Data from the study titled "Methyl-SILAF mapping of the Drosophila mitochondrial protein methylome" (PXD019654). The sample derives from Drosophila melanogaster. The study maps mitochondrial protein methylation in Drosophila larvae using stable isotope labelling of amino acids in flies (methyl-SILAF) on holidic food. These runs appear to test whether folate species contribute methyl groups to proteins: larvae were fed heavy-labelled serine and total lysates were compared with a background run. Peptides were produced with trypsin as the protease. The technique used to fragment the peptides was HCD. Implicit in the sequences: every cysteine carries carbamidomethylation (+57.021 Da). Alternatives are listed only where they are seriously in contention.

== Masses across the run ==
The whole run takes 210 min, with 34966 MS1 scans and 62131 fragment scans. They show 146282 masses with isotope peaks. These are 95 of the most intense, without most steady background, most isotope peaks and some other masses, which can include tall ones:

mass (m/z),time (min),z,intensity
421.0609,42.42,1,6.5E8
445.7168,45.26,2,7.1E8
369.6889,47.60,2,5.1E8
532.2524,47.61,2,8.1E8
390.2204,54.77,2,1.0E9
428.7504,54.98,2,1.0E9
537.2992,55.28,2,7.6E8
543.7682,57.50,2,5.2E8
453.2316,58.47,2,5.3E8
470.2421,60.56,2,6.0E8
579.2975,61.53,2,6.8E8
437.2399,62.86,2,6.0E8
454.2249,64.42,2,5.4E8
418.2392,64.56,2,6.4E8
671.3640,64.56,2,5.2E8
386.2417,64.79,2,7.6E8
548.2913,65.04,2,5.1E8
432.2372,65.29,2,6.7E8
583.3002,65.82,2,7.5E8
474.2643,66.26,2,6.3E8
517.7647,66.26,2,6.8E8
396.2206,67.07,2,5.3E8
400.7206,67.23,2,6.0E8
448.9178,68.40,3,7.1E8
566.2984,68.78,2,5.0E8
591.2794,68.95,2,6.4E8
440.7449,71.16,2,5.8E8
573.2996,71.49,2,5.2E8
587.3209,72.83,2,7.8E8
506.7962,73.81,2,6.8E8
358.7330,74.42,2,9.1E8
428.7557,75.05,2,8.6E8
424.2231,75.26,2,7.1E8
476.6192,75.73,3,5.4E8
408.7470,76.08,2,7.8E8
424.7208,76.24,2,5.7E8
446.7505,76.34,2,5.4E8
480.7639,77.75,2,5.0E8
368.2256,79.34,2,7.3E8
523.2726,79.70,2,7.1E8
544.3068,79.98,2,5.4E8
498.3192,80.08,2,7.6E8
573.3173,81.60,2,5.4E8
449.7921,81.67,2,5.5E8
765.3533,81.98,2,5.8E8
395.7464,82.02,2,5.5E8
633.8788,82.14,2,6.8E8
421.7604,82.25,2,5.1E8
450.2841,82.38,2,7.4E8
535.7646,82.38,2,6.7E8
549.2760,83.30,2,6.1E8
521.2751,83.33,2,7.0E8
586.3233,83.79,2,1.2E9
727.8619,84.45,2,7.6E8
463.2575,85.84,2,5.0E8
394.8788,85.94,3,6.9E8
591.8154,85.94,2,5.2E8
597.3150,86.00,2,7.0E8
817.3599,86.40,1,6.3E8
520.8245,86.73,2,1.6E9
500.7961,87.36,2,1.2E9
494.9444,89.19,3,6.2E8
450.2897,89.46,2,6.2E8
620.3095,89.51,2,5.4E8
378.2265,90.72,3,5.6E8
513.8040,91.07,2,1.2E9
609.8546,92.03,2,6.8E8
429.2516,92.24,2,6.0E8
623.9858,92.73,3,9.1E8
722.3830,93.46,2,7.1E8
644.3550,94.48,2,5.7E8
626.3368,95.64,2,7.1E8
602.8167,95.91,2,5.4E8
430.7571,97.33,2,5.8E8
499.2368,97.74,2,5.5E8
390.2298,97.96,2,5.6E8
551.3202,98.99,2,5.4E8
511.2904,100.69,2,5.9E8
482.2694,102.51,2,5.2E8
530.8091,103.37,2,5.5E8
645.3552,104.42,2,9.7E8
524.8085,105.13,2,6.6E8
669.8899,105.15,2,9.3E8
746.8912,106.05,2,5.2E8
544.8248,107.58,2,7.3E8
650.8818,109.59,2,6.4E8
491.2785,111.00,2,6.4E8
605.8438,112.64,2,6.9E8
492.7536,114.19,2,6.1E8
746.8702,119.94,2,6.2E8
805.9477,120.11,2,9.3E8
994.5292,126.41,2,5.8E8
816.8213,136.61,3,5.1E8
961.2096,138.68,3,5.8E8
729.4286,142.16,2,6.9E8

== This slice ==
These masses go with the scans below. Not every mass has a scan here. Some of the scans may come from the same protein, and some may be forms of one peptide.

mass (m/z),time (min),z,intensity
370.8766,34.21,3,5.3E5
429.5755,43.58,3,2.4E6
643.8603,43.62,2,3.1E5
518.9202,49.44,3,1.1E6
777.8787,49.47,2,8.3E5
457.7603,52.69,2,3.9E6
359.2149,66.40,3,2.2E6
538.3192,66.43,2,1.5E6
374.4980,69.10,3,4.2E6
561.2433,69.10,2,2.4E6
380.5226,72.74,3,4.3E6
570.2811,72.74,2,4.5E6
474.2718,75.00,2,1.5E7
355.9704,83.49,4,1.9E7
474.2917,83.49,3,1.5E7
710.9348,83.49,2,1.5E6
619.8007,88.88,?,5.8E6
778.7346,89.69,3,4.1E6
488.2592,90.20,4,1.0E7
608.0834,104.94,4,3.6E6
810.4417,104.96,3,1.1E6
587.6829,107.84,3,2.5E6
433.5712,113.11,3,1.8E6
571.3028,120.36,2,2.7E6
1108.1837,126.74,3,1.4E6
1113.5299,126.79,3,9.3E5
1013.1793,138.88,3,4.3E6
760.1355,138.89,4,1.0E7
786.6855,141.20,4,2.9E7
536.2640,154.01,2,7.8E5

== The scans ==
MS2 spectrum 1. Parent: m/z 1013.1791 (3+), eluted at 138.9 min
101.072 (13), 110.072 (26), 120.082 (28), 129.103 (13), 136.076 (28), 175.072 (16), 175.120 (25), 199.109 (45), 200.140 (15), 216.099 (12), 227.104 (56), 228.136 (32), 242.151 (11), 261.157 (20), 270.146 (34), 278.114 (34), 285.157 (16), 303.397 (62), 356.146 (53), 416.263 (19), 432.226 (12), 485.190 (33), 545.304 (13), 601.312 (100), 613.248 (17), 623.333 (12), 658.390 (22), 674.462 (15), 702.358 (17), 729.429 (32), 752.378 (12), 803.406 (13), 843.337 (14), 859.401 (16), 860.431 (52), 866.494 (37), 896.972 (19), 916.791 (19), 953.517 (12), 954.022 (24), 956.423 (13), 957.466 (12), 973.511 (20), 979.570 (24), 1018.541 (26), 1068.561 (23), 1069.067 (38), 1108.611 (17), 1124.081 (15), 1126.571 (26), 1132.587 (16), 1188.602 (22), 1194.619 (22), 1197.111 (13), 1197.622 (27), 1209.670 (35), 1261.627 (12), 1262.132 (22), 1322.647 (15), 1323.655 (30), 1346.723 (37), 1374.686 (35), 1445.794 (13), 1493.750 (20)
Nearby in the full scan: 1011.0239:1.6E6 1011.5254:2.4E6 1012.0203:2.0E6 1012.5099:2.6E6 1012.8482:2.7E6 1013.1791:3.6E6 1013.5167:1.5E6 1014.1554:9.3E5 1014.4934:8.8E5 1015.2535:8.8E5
Suggested sequence: SSIPEEEQTEIFAEVHTELHALELQR picked at isotope +2
Estimated confidence: 99%
Peak assignments: 101.072 is immonium Q; 110.072 is immonium H; 120.082 is immonium F; 175.072 is b2; 175.120 is y1; 270.146 is b3-H2O; 356.146 is internal PEE; 416.263 is y3; 485.190 is internal PEEE; 545.304 is y4; 613.248 is internal PEEEQ; 658.390 is y5; 729.429 is y6; 866.494 is y7; 896.972 is y15++; 916.791 is y23+++; 953.517 is y16++; 954.022 is y16++ isotope; 979.570 is y8; 1068.561 is y18++; 1069.067 is y18++ isotope; 1108.611 is y9; 1124.081 is y19-NH3++; 1132.587 is y19++; 1188.602 is y20-NH3++; 1197.111 is y20++; 1197.622 is y20++ isotope; 1209.670 is y10; 1261.627 is y21++; 1262.132 is y21++ isotope; 1346.723 is y11; 1374.686 is y23++; 1445.794 is y12

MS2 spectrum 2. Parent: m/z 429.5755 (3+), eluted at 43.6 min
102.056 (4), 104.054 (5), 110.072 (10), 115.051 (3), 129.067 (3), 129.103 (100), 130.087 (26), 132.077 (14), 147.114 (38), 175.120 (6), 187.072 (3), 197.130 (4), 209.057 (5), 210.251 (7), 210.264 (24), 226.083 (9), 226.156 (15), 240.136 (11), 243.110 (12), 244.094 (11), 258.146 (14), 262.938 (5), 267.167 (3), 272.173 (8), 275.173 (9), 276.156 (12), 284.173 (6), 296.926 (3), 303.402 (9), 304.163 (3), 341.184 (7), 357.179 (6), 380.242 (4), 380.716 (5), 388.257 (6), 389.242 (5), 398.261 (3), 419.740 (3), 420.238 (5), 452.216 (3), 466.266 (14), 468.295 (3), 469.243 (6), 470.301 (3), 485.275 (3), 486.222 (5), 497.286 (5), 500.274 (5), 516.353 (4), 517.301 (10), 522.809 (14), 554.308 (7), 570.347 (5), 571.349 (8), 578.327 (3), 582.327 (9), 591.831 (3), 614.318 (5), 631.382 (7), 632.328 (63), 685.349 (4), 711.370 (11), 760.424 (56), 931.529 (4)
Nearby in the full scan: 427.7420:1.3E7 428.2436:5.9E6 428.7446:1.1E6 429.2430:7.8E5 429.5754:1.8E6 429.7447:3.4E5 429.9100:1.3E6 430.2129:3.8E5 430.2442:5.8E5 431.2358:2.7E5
Suggested sequence: NQIGDKDKLGAK
Estimated confidence: 99%
Peak assignments: 129.103 is y1-H2O; 130.087 is y1-NH3; 147.114 is y1; 226.083 is b2-NH3; 243.110 is b2; 258.146 is y3-NH3; 275.173 is y3; 380.242 is y7++; 388.257 is y4; 466.266 is y9++; 516.353 is y5; 522.809 is y10++; 578.327 is y11-NH3++; 631.382 is y6; 931.529 is y9

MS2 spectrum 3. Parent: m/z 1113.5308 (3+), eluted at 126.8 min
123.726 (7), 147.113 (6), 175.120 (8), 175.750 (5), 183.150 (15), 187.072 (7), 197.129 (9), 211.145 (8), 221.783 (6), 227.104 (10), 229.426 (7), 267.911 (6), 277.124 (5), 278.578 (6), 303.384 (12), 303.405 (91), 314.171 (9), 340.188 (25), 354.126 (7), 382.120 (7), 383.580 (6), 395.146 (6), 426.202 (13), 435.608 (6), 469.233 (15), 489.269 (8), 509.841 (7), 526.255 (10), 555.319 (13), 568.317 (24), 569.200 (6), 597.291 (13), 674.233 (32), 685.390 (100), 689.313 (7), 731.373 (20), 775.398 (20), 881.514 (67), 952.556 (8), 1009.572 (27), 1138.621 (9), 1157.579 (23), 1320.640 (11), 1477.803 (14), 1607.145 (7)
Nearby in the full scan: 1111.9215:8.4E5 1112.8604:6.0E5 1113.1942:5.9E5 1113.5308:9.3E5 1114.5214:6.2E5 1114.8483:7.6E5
Suggested sequence: DALPEYSTFDENM[+15.9949]EAEPLEEGAPVPVNDIK picked at isotope +3
Estimated confidence: 80%
Competing matches: DALPEYSTFDEN[+0.9840]M[+15.9949]EAEPLEEGAPVPVNDIK picked at isotope +2 (5%)
The 1 Da shift has two readings: isotope or deamidation.
Peak assignments (top candidate): 147.113 is y1; 187.072 is b2; 340.188 is internal LPE; 426.202 is internal PVND; 469.233 is internal EPLE; 489.269 is y4; 526.255 is b5; 597.291 is internal PLEEGA; 685.390 is y6; 689.313 is b6; 881.514 is y8; 952.556 is y9; 1009.572 is y10; 1138.621 is y11; 1477.803 is y14

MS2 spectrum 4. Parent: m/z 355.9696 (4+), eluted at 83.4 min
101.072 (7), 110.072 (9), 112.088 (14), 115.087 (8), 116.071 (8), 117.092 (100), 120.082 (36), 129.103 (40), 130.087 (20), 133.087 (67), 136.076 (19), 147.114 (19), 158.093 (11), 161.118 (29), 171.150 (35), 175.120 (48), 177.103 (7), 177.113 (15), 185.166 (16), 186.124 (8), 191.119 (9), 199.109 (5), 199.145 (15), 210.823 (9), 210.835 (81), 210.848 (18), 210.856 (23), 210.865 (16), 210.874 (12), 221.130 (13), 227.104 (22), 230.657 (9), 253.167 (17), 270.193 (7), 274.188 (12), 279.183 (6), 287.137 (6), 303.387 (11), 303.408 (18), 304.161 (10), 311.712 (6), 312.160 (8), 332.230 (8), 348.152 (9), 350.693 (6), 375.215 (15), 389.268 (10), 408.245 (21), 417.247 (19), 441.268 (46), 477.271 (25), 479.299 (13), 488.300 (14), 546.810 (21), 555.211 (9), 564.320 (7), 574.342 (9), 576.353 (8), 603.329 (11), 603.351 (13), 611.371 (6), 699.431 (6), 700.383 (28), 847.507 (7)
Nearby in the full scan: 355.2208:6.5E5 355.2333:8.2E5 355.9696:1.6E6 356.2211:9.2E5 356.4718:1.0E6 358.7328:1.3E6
Suggested sequence: VVLRPRPWLER
Estimated confidence: 99%
Peak assignments: 112.088 is immonium R-NH3; 158.093 is y1-NH3; 171.150 is a2; 175.120 is y1; 199.145 is b2; 274.188 is b5-H2O++; 287.137 is y2-NH3; 304.161 is y2; 350.693 is y5++; 408.245 is y9+++; 417.247 is y3; 441.268 is y10+++; 477.271 is y7++; 546.810 is y8-NH3++; 603.329 is y4; 603.351 is y9-NH3++; 700.383 is y5
Probably co-isolated: AFRIPFGKK, 3+, precursor 355.22. Ions: 147.114 is y1; 332.230 is y3; 375.215 is b3; 479.299 is y4; 488.300 is b4; 576.353 is y5

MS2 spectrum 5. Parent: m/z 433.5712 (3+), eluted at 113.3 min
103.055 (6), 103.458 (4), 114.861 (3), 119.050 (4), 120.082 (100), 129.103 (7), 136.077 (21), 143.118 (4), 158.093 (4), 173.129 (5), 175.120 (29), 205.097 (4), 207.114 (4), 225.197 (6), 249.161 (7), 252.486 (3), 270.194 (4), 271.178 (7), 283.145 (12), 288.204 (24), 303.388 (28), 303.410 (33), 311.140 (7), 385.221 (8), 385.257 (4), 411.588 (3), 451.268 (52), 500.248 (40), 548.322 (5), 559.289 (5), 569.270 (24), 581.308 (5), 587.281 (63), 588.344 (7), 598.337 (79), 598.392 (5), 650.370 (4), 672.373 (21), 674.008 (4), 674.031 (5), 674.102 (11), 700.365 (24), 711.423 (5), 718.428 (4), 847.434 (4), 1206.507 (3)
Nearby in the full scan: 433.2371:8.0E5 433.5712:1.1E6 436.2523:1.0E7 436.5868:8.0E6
Suggested sequence: RLDDSLFYLR picked at isotope +1
Estimated confidence: 99%
Peak assignments: 120.082 is immonium F; 136.077 is immonium Y; 158.093 is y1-NH3; 175.120 is y1; 270.194 is b2; 271.178 is y2-NH3; 283.145 is internal FY-CO; 288.204 is y2; 311.140 is internal FY; 385.221 is b3; 451.268 is y3; 500.248 is b4; 559.289 is a5; 569.270 is b5-H2O; 581.308 is y4-NH3; 587.281 is b5; 598.337 is y4; 672.373 is a6; 700.365 is b6; 711.423 is y5; 847.434 is b7

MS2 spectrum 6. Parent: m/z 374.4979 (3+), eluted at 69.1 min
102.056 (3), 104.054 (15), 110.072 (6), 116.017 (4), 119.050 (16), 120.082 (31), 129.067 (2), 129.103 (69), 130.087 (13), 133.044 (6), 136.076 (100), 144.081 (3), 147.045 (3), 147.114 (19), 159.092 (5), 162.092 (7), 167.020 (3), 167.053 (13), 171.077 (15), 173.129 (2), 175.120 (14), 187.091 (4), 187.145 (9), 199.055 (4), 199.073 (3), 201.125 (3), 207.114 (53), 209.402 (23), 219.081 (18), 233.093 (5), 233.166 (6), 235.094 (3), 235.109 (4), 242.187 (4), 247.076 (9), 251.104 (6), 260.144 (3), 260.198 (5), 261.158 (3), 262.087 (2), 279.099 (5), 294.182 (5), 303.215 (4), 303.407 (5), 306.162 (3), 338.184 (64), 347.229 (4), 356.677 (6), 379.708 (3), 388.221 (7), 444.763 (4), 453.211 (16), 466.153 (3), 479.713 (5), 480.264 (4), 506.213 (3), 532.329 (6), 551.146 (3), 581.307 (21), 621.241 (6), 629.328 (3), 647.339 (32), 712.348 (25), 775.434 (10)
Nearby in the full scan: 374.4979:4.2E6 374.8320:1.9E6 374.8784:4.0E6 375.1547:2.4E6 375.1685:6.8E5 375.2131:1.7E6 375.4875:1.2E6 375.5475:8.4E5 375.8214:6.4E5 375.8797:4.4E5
Suggested sequence: YDMMKDYR
Estimated confidence: 99%
Peak assignments: 104.054 is immonium M; 136.076 is immonium Y; 175.120 is y1; 251.104 is a2; 279.099 is b2; 338.184 is y2; 356.677 is y5++; 453.211 is y3; 479.713 is y7++; 506.213 is internal DMMK; 581.307 is y4; 712.348 is y5

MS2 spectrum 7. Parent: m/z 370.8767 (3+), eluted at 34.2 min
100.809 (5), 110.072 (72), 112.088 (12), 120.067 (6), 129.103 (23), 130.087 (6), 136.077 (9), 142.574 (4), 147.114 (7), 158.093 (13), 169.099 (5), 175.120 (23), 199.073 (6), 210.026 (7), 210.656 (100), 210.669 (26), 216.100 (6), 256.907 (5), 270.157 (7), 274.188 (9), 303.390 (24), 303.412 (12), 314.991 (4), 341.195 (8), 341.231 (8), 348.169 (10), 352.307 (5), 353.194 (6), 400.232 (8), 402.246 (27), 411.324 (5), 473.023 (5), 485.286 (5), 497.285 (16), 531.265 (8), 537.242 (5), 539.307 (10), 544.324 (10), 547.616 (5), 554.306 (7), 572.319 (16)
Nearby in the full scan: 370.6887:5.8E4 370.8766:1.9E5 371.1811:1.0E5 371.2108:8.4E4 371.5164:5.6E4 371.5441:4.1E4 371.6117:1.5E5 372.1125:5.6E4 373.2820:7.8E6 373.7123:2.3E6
Suggested sequence: RALSGSHQVR
Estimated confidence: 99%
Peak assignments: 110.072 is immonium H; 112.088 is immonium R-NH3; 158.093 is y1-NH3; 175.120 is y1; 270.157 is y4++; 274.188 is y2; 341.231 is b3; 402.246 is y3; 485.286 is b5; 539.307 is y4; 544.324 is a6; 554.306 is b6-H2O; 572.319 is b6

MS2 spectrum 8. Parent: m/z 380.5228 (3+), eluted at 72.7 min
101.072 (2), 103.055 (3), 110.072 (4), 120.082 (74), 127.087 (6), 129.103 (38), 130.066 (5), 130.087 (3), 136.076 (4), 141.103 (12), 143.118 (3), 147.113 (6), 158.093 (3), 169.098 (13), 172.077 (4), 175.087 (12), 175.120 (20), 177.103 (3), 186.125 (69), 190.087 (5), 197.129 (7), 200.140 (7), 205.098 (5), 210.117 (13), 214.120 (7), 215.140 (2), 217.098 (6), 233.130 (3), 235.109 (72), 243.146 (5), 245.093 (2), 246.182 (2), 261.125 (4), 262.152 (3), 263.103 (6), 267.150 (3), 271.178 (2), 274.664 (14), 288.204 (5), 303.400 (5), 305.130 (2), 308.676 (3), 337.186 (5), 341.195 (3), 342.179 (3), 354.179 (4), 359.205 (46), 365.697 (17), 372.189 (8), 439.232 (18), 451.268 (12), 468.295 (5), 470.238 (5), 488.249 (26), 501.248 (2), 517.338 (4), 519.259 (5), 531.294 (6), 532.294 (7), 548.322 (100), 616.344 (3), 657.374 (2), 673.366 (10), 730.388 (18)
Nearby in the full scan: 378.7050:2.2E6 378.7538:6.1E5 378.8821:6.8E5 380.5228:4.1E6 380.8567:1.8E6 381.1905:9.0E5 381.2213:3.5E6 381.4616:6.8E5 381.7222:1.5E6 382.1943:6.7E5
Suggested sequence: DFFGGKEPSR
Estimated confidence: 99%
Peak assignments: 120.082 is immonium F; 158.093 is y1-NH3; 175.120 is y1; 177.103 is internal FG-CO; 186.125 is internal GK; 205.098 is internal FG; 235.109 is a2; 243.146 is internal GGK; 245.093 is b2-H2O; 262.152 is y2; 263.103 is b2; 308.676 is y5++; 337.186 is y6++; 341.195 is y3-H2O; 342.179 is y3-NH3; 359.205 is y3; 365.697 is y7++; 372.189 is internal GGKE; 439.232 is y8++; 470.238 is y4-H2O; 488.249 is y4; 616.344 is y5; 673.366 is y6; 730.388 is y7

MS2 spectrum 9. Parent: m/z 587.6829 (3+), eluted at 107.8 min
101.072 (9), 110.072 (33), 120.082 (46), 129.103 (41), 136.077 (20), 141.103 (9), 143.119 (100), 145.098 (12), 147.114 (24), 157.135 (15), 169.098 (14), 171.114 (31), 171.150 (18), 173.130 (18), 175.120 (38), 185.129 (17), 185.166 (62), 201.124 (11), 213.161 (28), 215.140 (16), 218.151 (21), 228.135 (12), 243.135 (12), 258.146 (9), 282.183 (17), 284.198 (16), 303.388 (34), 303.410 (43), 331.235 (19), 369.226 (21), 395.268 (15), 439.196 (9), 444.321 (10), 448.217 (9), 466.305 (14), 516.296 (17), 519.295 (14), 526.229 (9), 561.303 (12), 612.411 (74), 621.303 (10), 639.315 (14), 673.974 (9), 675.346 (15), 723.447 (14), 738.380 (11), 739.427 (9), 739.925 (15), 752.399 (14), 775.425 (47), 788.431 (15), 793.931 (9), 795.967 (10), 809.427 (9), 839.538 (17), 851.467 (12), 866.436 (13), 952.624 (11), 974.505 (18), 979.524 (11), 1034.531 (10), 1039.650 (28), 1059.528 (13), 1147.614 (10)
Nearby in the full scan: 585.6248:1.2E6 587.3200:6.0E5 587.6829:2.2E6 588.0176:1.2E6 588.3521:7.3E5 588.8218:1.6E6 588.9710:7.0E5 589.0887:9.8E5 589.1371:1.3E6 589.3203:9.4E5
Suggested sequence: GLIAETHSIVQPAILAK
Estimated confidence: 99%
Peak assignments: 101.072 is immonium Q; 110.072 is immonium H; 129.103 is y1-H2O; 143.119 is a2; 147.114 is y1; 171.114 is b2; 201.124 is y2-NH3; 218.151 is y2; 282.183 is internal PAI; 284.198 is b3; 331.235 is y3; 395.268 is internal PAIL; 439.196 is internal AETH; 444.321 is y4; 466.305 is internal PAILA; 612.411 is y6; 723.447 is y7-NH3; 739.427 is y14++; 739.925 is y14++ isotope; 795.967 is y15++; 809.427 is b8; 839.538 is y8; 952.624 is y9; 1039.650 is y10

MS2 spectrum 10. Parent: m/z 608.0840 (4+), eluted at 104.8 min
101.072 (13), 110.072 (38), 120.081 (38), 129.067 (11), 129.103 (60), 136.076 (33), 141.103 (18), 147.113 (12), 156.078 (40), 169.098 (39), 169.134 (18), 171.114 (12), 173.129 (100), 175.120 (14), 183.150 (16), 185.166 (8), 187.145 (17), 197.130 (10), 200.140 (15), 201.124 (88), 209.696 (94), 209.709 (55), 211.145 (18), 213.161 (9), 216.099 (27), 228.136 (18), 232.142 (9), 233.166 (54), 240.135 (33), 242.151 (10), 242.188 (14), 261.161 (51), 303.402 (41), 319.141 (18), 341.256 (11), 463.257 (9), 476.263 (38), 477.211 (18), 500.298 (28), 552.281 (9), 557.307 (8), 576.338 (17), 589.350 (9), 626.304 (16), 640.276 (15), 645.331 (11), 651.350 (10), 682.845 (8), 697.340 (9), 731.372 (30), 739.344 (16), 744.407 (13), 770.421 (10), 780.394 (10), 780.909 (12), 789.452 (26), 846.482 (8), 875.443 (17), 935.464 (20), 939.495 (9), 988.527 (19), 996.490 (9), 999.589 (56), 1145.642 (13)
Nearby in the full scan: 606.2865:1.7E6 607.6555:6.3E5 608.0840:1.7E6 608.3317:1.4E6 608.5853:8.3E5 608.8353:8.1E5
Suggested sequence: TVIPAAPLVHTVHSAPVVYSAYH
Estimated confidence: 90%
Peak assignments: 110.072 is immonium H; 136.076 is immonium Y; 156.078 is y1; 173.129 is a2; 201.124 is b2; 240.135 is internal PAA; 319.141 is y2; 477.211 is y4; 640.276 is y5; 739.344 is y6; 935.464 is y8

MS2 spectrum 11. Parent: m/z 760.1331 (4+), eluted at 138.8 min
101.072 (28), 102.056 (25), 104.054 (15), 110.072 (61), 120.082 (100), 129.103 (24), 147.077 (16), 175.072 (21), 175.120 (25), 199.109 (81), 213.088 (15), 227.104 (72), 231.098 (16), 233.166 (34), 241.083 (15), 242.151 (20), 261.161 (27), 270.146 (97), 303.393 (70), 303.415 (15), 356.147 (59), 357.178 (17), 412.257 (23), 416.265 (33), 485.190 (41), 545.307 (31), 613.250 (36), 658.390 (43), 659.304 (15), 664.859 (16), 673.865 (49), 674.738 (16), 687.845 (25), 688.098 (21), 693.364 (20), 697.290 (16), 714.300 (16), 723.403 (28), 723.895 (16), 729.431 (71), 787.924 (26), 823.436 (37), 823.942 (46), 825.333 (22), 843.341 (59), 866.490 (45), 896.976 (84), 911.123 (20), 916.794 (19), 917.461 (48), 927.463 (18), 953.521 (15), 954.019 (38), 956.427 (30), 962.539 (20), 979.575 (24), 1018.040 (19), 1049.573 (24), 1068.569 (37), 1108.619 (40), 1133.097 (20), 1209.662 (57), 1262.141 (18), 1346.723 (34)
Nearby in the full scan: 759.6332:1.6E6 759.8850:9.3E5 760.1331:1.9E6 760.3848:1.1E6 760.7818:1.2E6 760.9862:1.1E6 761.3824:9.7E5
Suggested sequence: SSIPEEEQTEIFAEVHTELHALELQR picked at isotope +2
Estimated confidence: 90%
Competing matches: SSIPEEEQ[+0.9840]TEIFAEVHTELHALELQR picked at isotope +1 (10%)
The 1 Da shift has two readings: isotope or deamidation.
Peak assignments (top candidate): 101.072 is immonium Q; 102.056 is immonium E; 110.072 is immonium H; 120.082 is immonium F; 147.077 is a2; 175.072 is b2; 175.120 is y1; 199.109 is internal PE-CO; 213.088 is internal TE-H2O; 227.104 is internal PE; 231.098 is internal TE; 233.166 is internal IF-CO; 242.151 is internal LQ; 261.161 is internal IF; 270.146 is b3-H2O; 356.147 is internal PEE; 416.265 is y3; 485.190 is internal PEEE; 545.307 is y4; 613.250 is internal PEEEQ; 658.390 is y5; 664.859 is y11-H2O++; 673.865 is y11++; 687.845 is y23++++; 688.098 is y23++++ isotope; 714.300 is internal PEEEQT; 723.403 is y12++; 729.431 is y6; 787.924 is y13++; 823.436 is y14++; 823.942 is y14++ isotope; 866.490 is y7; 896.976 is y15++; 916.794 is y23+++; 953.521 is y16++; 954.019 is y16++ isotope; 962.539 is y8-NH3; 979.575 is y8; 1018.040 is y17++; 1068.569 is y18++; 1108.619 is y9; 1209.662 is y10; 1346.723 is y11

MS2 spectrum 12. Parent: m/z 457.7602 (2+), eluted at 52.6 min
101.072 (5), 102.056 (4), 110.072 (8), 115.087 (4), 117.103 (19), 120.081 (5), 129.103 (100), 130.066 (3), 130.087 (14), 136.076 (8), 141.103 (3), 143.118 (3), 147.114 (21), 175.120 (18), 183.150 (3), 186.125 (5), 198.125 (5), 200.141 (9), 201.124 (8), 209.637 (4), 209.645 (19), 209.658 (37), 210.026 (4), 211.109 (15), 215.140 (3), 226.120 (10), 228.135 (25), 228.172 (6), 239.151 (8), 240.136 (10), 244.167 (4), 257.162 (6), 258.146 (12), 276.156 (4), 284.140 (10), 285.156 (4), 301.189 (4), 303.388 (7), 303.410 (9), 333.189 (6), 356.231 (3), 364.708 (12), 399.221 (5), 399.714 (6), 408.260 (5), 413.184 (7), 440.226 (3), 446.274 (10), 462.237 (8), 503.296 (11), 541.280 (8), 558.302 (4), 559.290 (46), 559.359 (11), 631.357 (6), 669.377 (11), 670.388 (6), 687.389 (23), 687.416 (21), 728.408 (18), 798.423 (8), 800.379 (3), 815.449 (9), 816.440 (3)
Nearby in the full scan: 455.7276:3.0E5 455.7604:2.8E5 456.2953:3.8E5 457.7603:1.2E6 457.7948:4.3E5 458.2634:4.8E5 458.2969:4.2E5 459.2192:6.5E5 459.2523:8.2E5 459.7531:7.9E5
Suggested sequence: VQKPWEK
Estimated confidence: 99%
Peak assignments: 101.072 is immonium Q; 102.056 is immonium E; 129.103 is y1-H2O; 130.087 is y1-NH3; 147.114 is y1; 200.141 is a2; 211.109 is b2-NH3; 228.135 is b2; 258.146 is y2-H2O; 276.156 is y2; 356.231 is b3; 399.221 is y6-H2O++; 399.714 is y6-NH3++; 413.184 is internal PWE; 462.237 is y3; 541.280 is y4-H2O; 559.290 is y4; 669.377 is y5-H2O; 687.389 is y5; 798.423 is y6-NH3; 815.449 is y6

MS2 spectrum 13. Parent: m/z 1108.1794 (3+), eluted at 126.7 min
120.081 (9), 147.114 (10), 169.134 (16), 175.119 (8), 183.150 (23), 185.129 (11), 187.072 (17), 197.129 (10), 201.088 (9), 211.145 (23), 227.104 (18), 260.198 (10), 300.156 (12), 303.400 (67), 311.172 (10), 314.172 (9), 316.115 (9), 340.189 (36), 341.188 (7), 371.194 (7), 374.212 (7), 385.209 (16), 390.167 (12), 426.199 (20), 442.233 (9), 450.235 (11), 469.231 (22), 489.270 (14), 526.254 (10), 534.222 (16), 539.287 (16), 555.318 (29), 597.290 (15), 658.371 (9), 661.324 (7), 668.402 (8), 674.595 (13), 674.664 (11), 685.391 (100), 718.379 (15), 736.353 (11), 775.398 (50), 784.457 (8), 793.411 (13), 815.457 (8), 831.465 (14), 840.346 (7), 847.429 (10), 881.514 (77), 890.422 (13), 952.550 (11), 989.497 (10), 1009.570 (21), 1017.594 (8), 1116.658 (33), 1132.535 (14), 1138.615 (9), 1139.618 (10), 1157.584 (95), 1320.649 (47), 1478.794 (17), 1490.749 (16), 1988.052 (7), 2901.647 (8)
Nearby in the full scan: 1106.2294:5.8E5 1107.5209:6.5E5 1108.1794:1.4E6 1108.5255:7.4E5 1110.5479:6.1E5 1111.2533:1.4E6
Suggested sequence: DALPEYSTFDEN[+0.9840]MEAEPLEEGAPVPVNDIK picked at isotope +2
Estimated confidence: 80%
Competing matches: DALPEYSTFDENMEAEPLEEGAPVPVNDIK picked at isotope +3 (10%)
The 1 Da shift has two readings: isotope or deamidation.
Peak assignments (top candidate): 120.081 is immonium F; 147.114 is y1; 187.072 is b2; 260.198 is y2; 300.156 is b3; 311.172 is internal PVN; 316.115 is internal EEG; 340.189 is internal LPE; 390.167 is internal PEY; 426.199 is internal PVND; 442.233 is internal VNDI; 469.231 is internal EPLE; 489.270 is y4; 526.254 is b5; 539.287 is internal PVNDI; 597.290 is internal PLEEGA; 685.391 is y6; 784.457 is y7; 881.514 is y8; 952.550 is y9; 1009.570 is y10; 1138.615 is y11; 1139.618 is y11 isotope

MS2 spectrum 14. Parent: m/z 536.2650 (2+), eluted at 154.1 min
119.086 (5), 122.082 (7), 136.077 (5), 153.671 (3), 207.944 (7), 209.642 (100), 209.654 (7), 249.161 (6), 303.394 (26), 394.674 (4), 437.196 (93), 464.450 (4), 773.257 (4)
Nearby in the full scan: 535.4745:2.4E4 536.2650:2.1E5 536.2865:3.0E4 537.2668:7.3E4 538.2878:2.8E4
Suggested sequence: no confident match

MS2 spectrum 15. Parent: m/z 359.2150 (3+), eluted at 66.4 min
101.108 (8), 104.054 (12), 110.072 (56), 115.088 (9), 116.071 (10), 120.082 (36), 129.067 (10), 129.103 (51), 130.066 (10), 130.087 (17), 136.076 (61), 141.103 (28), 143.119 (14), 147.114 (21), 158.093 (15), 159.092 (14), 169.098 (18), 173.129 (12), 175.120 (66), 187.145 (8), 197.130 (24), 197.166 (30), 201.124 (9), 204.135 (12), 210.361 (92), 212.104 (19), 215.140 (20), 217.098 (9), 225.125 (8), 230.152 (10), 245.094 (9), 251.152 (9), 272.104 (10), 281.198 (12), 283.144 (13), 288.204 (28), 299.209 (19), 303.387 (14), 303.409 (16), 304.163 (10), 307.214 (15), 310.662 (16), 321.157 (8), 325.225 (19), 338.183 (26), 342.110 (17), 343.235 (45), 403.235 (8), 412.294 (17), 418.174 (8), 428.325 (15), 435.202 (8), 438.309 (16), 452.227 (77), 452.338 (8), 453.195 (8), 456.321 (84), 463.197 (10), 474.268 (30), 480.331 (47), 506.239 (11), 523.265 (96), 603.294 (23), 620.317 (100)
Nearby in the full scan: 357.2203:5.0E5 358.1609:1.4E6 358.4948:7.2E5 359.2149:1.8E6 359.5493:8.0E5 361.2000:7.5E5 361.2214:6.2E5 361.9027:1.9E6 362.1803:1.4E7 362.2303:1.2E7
Suggested sequence: KTIIPANYR
Estimated confidence: 99%
Peak assignments: 101.108 is a1; 136.076 is immonium Y; 141.103 is internal PA-CO; 158.093 is y1-NH3; 169.098 is internal PA; 175.120 is y1; 187.145 is internal TI-CO; 197.130 is internal TI-H2O; 215.140 is internal TI; 230.152 is b2; 283.144 is internal PAN; 310.662 is y5++; 321.157 is y2-NH3; 325.225 is b3-H2O; 338.183 is y2; 343.235 is b3; 428.325 is a4; 435.202 is y3-NH3; 438.309 is b4-H2O; 452.227 is y3; 456.321 is b4; 474.268 is y8++; 506.239 is y4-NH3; 523.265 is y4; 603.294 is y5-NH3; 620.317 is y5

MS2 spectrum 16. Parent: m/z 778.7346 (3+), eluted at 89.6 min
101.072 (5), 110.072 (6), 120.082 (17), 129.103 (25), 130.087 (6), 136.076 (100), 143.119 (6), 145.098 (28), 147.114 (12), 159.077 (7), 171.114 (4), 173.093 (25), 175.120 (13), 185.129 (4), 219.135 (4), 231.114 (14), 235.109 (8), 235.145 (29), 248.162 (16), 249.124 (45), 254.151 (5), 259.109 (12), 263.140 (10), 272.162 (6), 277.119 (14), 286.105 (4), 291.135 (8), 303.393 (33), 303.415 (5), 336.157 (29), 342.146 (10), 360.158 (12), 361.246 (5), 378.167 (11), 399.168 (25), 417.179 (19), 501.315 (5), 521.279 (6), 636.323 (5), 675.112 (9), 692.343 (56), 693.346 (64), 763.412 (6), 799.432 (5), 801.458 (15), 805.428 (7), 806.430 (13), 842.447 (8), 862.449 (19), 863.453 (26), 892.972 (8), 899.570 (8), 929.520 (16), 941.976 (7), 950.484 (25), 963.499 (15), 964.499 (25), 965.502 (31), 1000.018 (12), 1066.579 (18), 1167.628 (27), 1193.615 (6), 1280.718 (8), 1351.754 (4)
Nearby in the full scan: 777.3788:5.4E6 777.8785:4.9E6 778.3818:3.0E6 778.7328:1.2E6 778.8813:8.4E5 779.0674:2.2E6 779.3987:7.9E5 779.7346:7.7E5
Suggested sequence: TAYVDTSASSAITHQSNVNLVR
Estimated confidence: 99%
Peak assignments: 101.072 is immonium Q; 110.072 is immonium H; 136.076 is immonium Y; 145.098 is a2; 173.093 is b2; 175.120 is y1; 254.151 is internal SAI-H2O; 272.162 is internal SAI; 336.157 is b3; 378.167 is internal YVD; 501.315 is y4; 763.412 is y14++; 801.458 is y7; 842.447 is y16++; 892.972 is y17++; 929.520 is y8; 941.976 is y18-NH3++; 950.484 is y18++; 1000.018 is y19++; 1066.579 is y9; 1167.628 is y10; 1280.718 is y11; 1351.754 is y12

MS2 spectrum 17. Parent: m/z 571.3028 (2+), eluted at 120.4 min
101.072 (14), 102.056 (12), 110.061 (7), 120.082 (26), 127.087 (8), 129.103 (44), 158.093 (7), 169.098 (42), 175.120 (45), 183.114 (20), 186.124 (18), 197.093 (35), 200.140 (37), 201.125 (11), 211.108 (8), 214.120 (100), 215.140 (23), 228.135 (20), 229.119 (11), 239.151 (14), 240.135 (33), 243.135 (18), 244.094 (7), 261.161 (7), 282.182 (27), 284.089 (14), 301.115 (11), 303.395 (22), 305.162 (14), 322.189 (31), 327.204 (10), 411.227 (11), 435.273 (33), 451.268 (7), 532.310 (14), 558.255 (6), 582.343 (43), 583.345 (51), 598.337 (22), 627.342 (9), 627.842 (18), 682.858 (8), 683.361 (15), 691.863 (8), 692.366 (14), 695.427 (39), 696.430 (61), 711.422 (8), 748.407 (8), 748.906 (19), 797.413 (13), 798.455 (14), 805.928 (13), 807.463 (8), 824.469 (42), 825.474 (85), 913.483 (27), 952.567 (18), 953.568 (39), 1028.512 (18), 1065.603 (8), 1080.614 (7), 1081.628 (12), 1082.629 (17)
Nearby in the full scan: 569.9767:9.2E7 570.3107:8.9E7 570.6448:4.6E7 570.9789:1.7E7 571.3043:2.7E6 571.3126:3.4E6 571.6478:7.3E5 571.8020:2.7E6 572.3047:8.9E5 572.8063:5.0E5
Suggested sequence: LDDSLFYLR
Estimated confidence: 90%
Peak assignments: 120.082 is immonium F; 158.093 is y1-NH3; 175.120 is y1; 201.125 is a2; 211.108 is b2-H2O; 229.119 is b2; 451.268 is y3; 598.337 is y4; 711.422 is y5; 798.455 is y6; 913.483 is y7; 1028.512 is y8
Probably co-isolated: VNLEGDQKELFLFR, 3+, precursor 569.98. Ions: 214.120 is b2; 322.189 is y2; 327.204 is b3; 435.273 is y3; 582.343 is y4; 695.427 is y5; 824.469 is y6; 952.567 is y7

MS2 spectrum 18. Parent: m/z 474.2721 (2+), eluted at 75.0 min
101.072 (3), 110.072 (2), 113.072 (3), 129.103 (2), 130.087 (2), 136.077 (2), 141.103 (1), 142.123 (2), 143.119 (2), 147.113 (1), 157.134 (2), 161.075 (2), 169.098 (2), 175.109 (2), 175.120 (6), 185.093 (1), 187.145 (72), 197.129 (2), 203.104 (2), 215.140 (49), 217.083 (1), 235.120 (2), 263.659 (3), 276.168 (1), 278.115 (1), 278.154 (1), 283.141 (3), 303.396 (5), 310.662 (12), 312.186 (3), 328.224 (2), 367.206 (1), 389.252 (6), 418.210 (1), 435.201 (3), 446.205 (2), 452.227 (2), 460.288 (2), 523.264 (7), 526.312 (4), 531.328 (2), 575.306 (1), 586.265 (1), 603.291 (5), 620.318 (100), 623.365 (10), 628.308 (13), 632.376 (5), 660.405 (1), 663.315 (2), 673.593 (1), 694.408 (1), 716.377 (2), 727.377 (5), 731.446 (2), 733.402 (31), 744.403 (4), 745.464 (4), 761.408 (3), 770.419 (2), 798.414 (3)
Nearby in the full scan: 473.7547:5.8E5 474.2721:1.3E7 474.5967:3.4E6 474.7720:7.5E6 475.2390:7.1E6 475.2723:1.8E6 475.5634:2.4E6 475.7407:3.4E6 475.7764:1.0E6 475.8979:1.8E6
Against scan 15, this peptide measures about 128.09 Da lighter. Recurring here: that scan's y1, y3, y4, y5 and y5++. Moved by the same mass: scan 15's b3 to 215.140 (b2 here), b4 to 328.224 (b3 here).
Suggested sequence: TIIPANYR
Estimated confidence: 99%
Peak assignments: 136.077 is immonium Y; 141.103 is internal PA-CO; 169.098 is internal PA; 175.120 is y1; 187.145 is a2; 197.129 is b2-H2O; 215.140 is b2; 278.115 is internal NY; 283.141 is internal PAN; 310.662 is y5++; 328.224 is b3; 367.206 is y6++; 435.201 is y3-NH3; 446.205 is internal PANY; 452.227 is y3; 523.264 is y4; 603.291 is y5-NH3; 620.318 is y5; 716.377 is y6-NH3; 733.402 is y6

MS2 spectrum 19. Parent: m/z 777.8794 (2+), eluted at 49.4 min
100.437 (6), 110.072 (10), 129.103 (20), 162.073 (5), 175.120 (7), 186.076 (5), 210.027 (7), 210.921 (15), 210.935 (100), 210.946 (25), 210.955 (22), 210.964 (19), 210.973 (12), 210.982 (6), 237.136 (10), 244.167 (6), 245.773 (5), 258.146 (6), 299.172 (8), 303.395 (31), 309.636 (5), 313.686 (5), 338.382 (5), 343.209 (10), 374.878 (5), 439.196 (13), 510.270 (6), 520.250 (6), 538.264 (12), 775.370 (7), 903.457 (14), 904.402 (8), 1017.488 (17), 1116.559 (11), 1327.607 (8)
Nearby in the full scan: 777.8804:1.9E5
Suggested sequence: TAEHVIENQEEQK
Estimated confidence: 90%
Peak assignments: 110.072 is immonium H; 129.103 is y1-H2O; 258.146 is y2-NH3; 439.196 is b4; 510.270 is a5; 520.250 is b5-H2O; 538.264 is b5; 904.402 is y7; 1017.488 is y8; 1116.559 is y9

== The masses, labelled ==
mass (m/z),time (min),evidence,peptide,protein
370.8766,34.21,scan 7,RALSGSHQVR,Hsc70-3
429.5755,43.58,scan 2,NQIGDKDKLGAK,Hsc70-3
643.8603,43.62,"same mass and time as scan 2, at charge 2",NQIGDKDKLGAK,Hsc70-3
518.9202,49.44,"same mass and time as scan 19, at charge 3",TAEHVIENQEEQK,mRpL19
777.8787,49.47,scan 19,TAEHVIENQEEQK,mRpL19
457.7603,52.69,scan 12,VQKPWEK,mRpL19
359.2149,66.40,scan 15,KTIIPANYR,mRpL19
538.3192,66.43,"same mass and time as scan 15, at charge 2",KTIIPANYR,mRpL19
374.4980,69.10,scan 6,YDMMKDYR,mRpL19
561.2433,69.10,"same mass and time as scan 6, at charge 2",YDMMKDYR,mRpL19
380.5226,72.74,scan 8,DFFGGKEPSR,Hsc70-3
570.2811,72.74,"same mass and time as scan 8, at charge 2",DFFGGKEPSR,Hsc70-3
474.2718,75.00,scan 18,TIIPANYR,mRpL19
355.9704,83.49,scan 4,VVLRPRPWLER,mRpL19
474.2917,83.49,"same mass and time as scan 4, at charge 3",VVLRPRPWLER,mRpL19
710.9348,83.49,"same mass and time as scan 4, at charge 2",VVLRPRPWLER,mRpL19
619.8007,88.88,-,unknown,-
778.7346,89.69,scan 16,TAYVDTSASSAITHQSNVNLVR,MIP13928p (C9QNW6)
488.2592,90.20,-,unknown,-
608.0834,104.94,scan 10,TVIPAAPLVHTVHSAPVVYSAYH,MIP13928p (C9QNW6)
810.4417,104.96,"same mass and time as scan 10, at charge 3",TVIPAAPLVHTVHSAPVVYSAYH,MIP13928p (C9QNW6)
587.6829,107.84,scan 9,GLIAETHSIVQPAILAK,MIP13928p (C9QNW6)
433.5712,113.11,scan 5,RLDDSLFYLR picked at isotope +1,mRpL19
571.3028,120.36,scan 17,LDDSLFYLR,mRpL19
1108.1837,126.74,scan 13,DALPEYSTFDEN[+0.9840]MEAEPLEEGAPVPVNDIK picked at isotope +2 (uncertain),mRpL19
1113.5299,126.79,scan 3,DALPEYSTFDENM[+15.9949]EAEPLEEGAPVPVNDIK picked at isotope +3 (uncertain),mRpL19
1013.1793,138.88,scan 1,SSIPEEEQTEIFAEVHTELHALELQR picked at isotope +2,mRpL19
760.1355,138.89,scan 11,SSIPEEEQTEIFAEVHTELHALELQR picked at isotope +2,mRpL19
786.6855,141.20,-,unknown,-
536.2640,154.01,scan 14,unknown,-

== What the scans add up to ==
- Scans 1, 3, 4, 5, 6, 11, 12, 13, 15, 17, 18 and 19: 10 peptides of Large ribosomal subunit protein bL19m (mRpL19, Q9VHN6). These scans cover residues 28-40, 55-63, 173-223 and 250-290 of its 306 residues.
- Scans 2, 7 and 8: 3 peptides of Endoplasmic reticulum chaperone BiP (Hsc70-3, P29844). These scans cover residues 297-306, 377-386 and 574-585 of its 656 residues.
- Scans 9, 10 and 16: 3 peptides of MIP13928p (CG13059-RA, C9QNW6). These scans cover residues 38-76 and 151-173 of its 174 residues.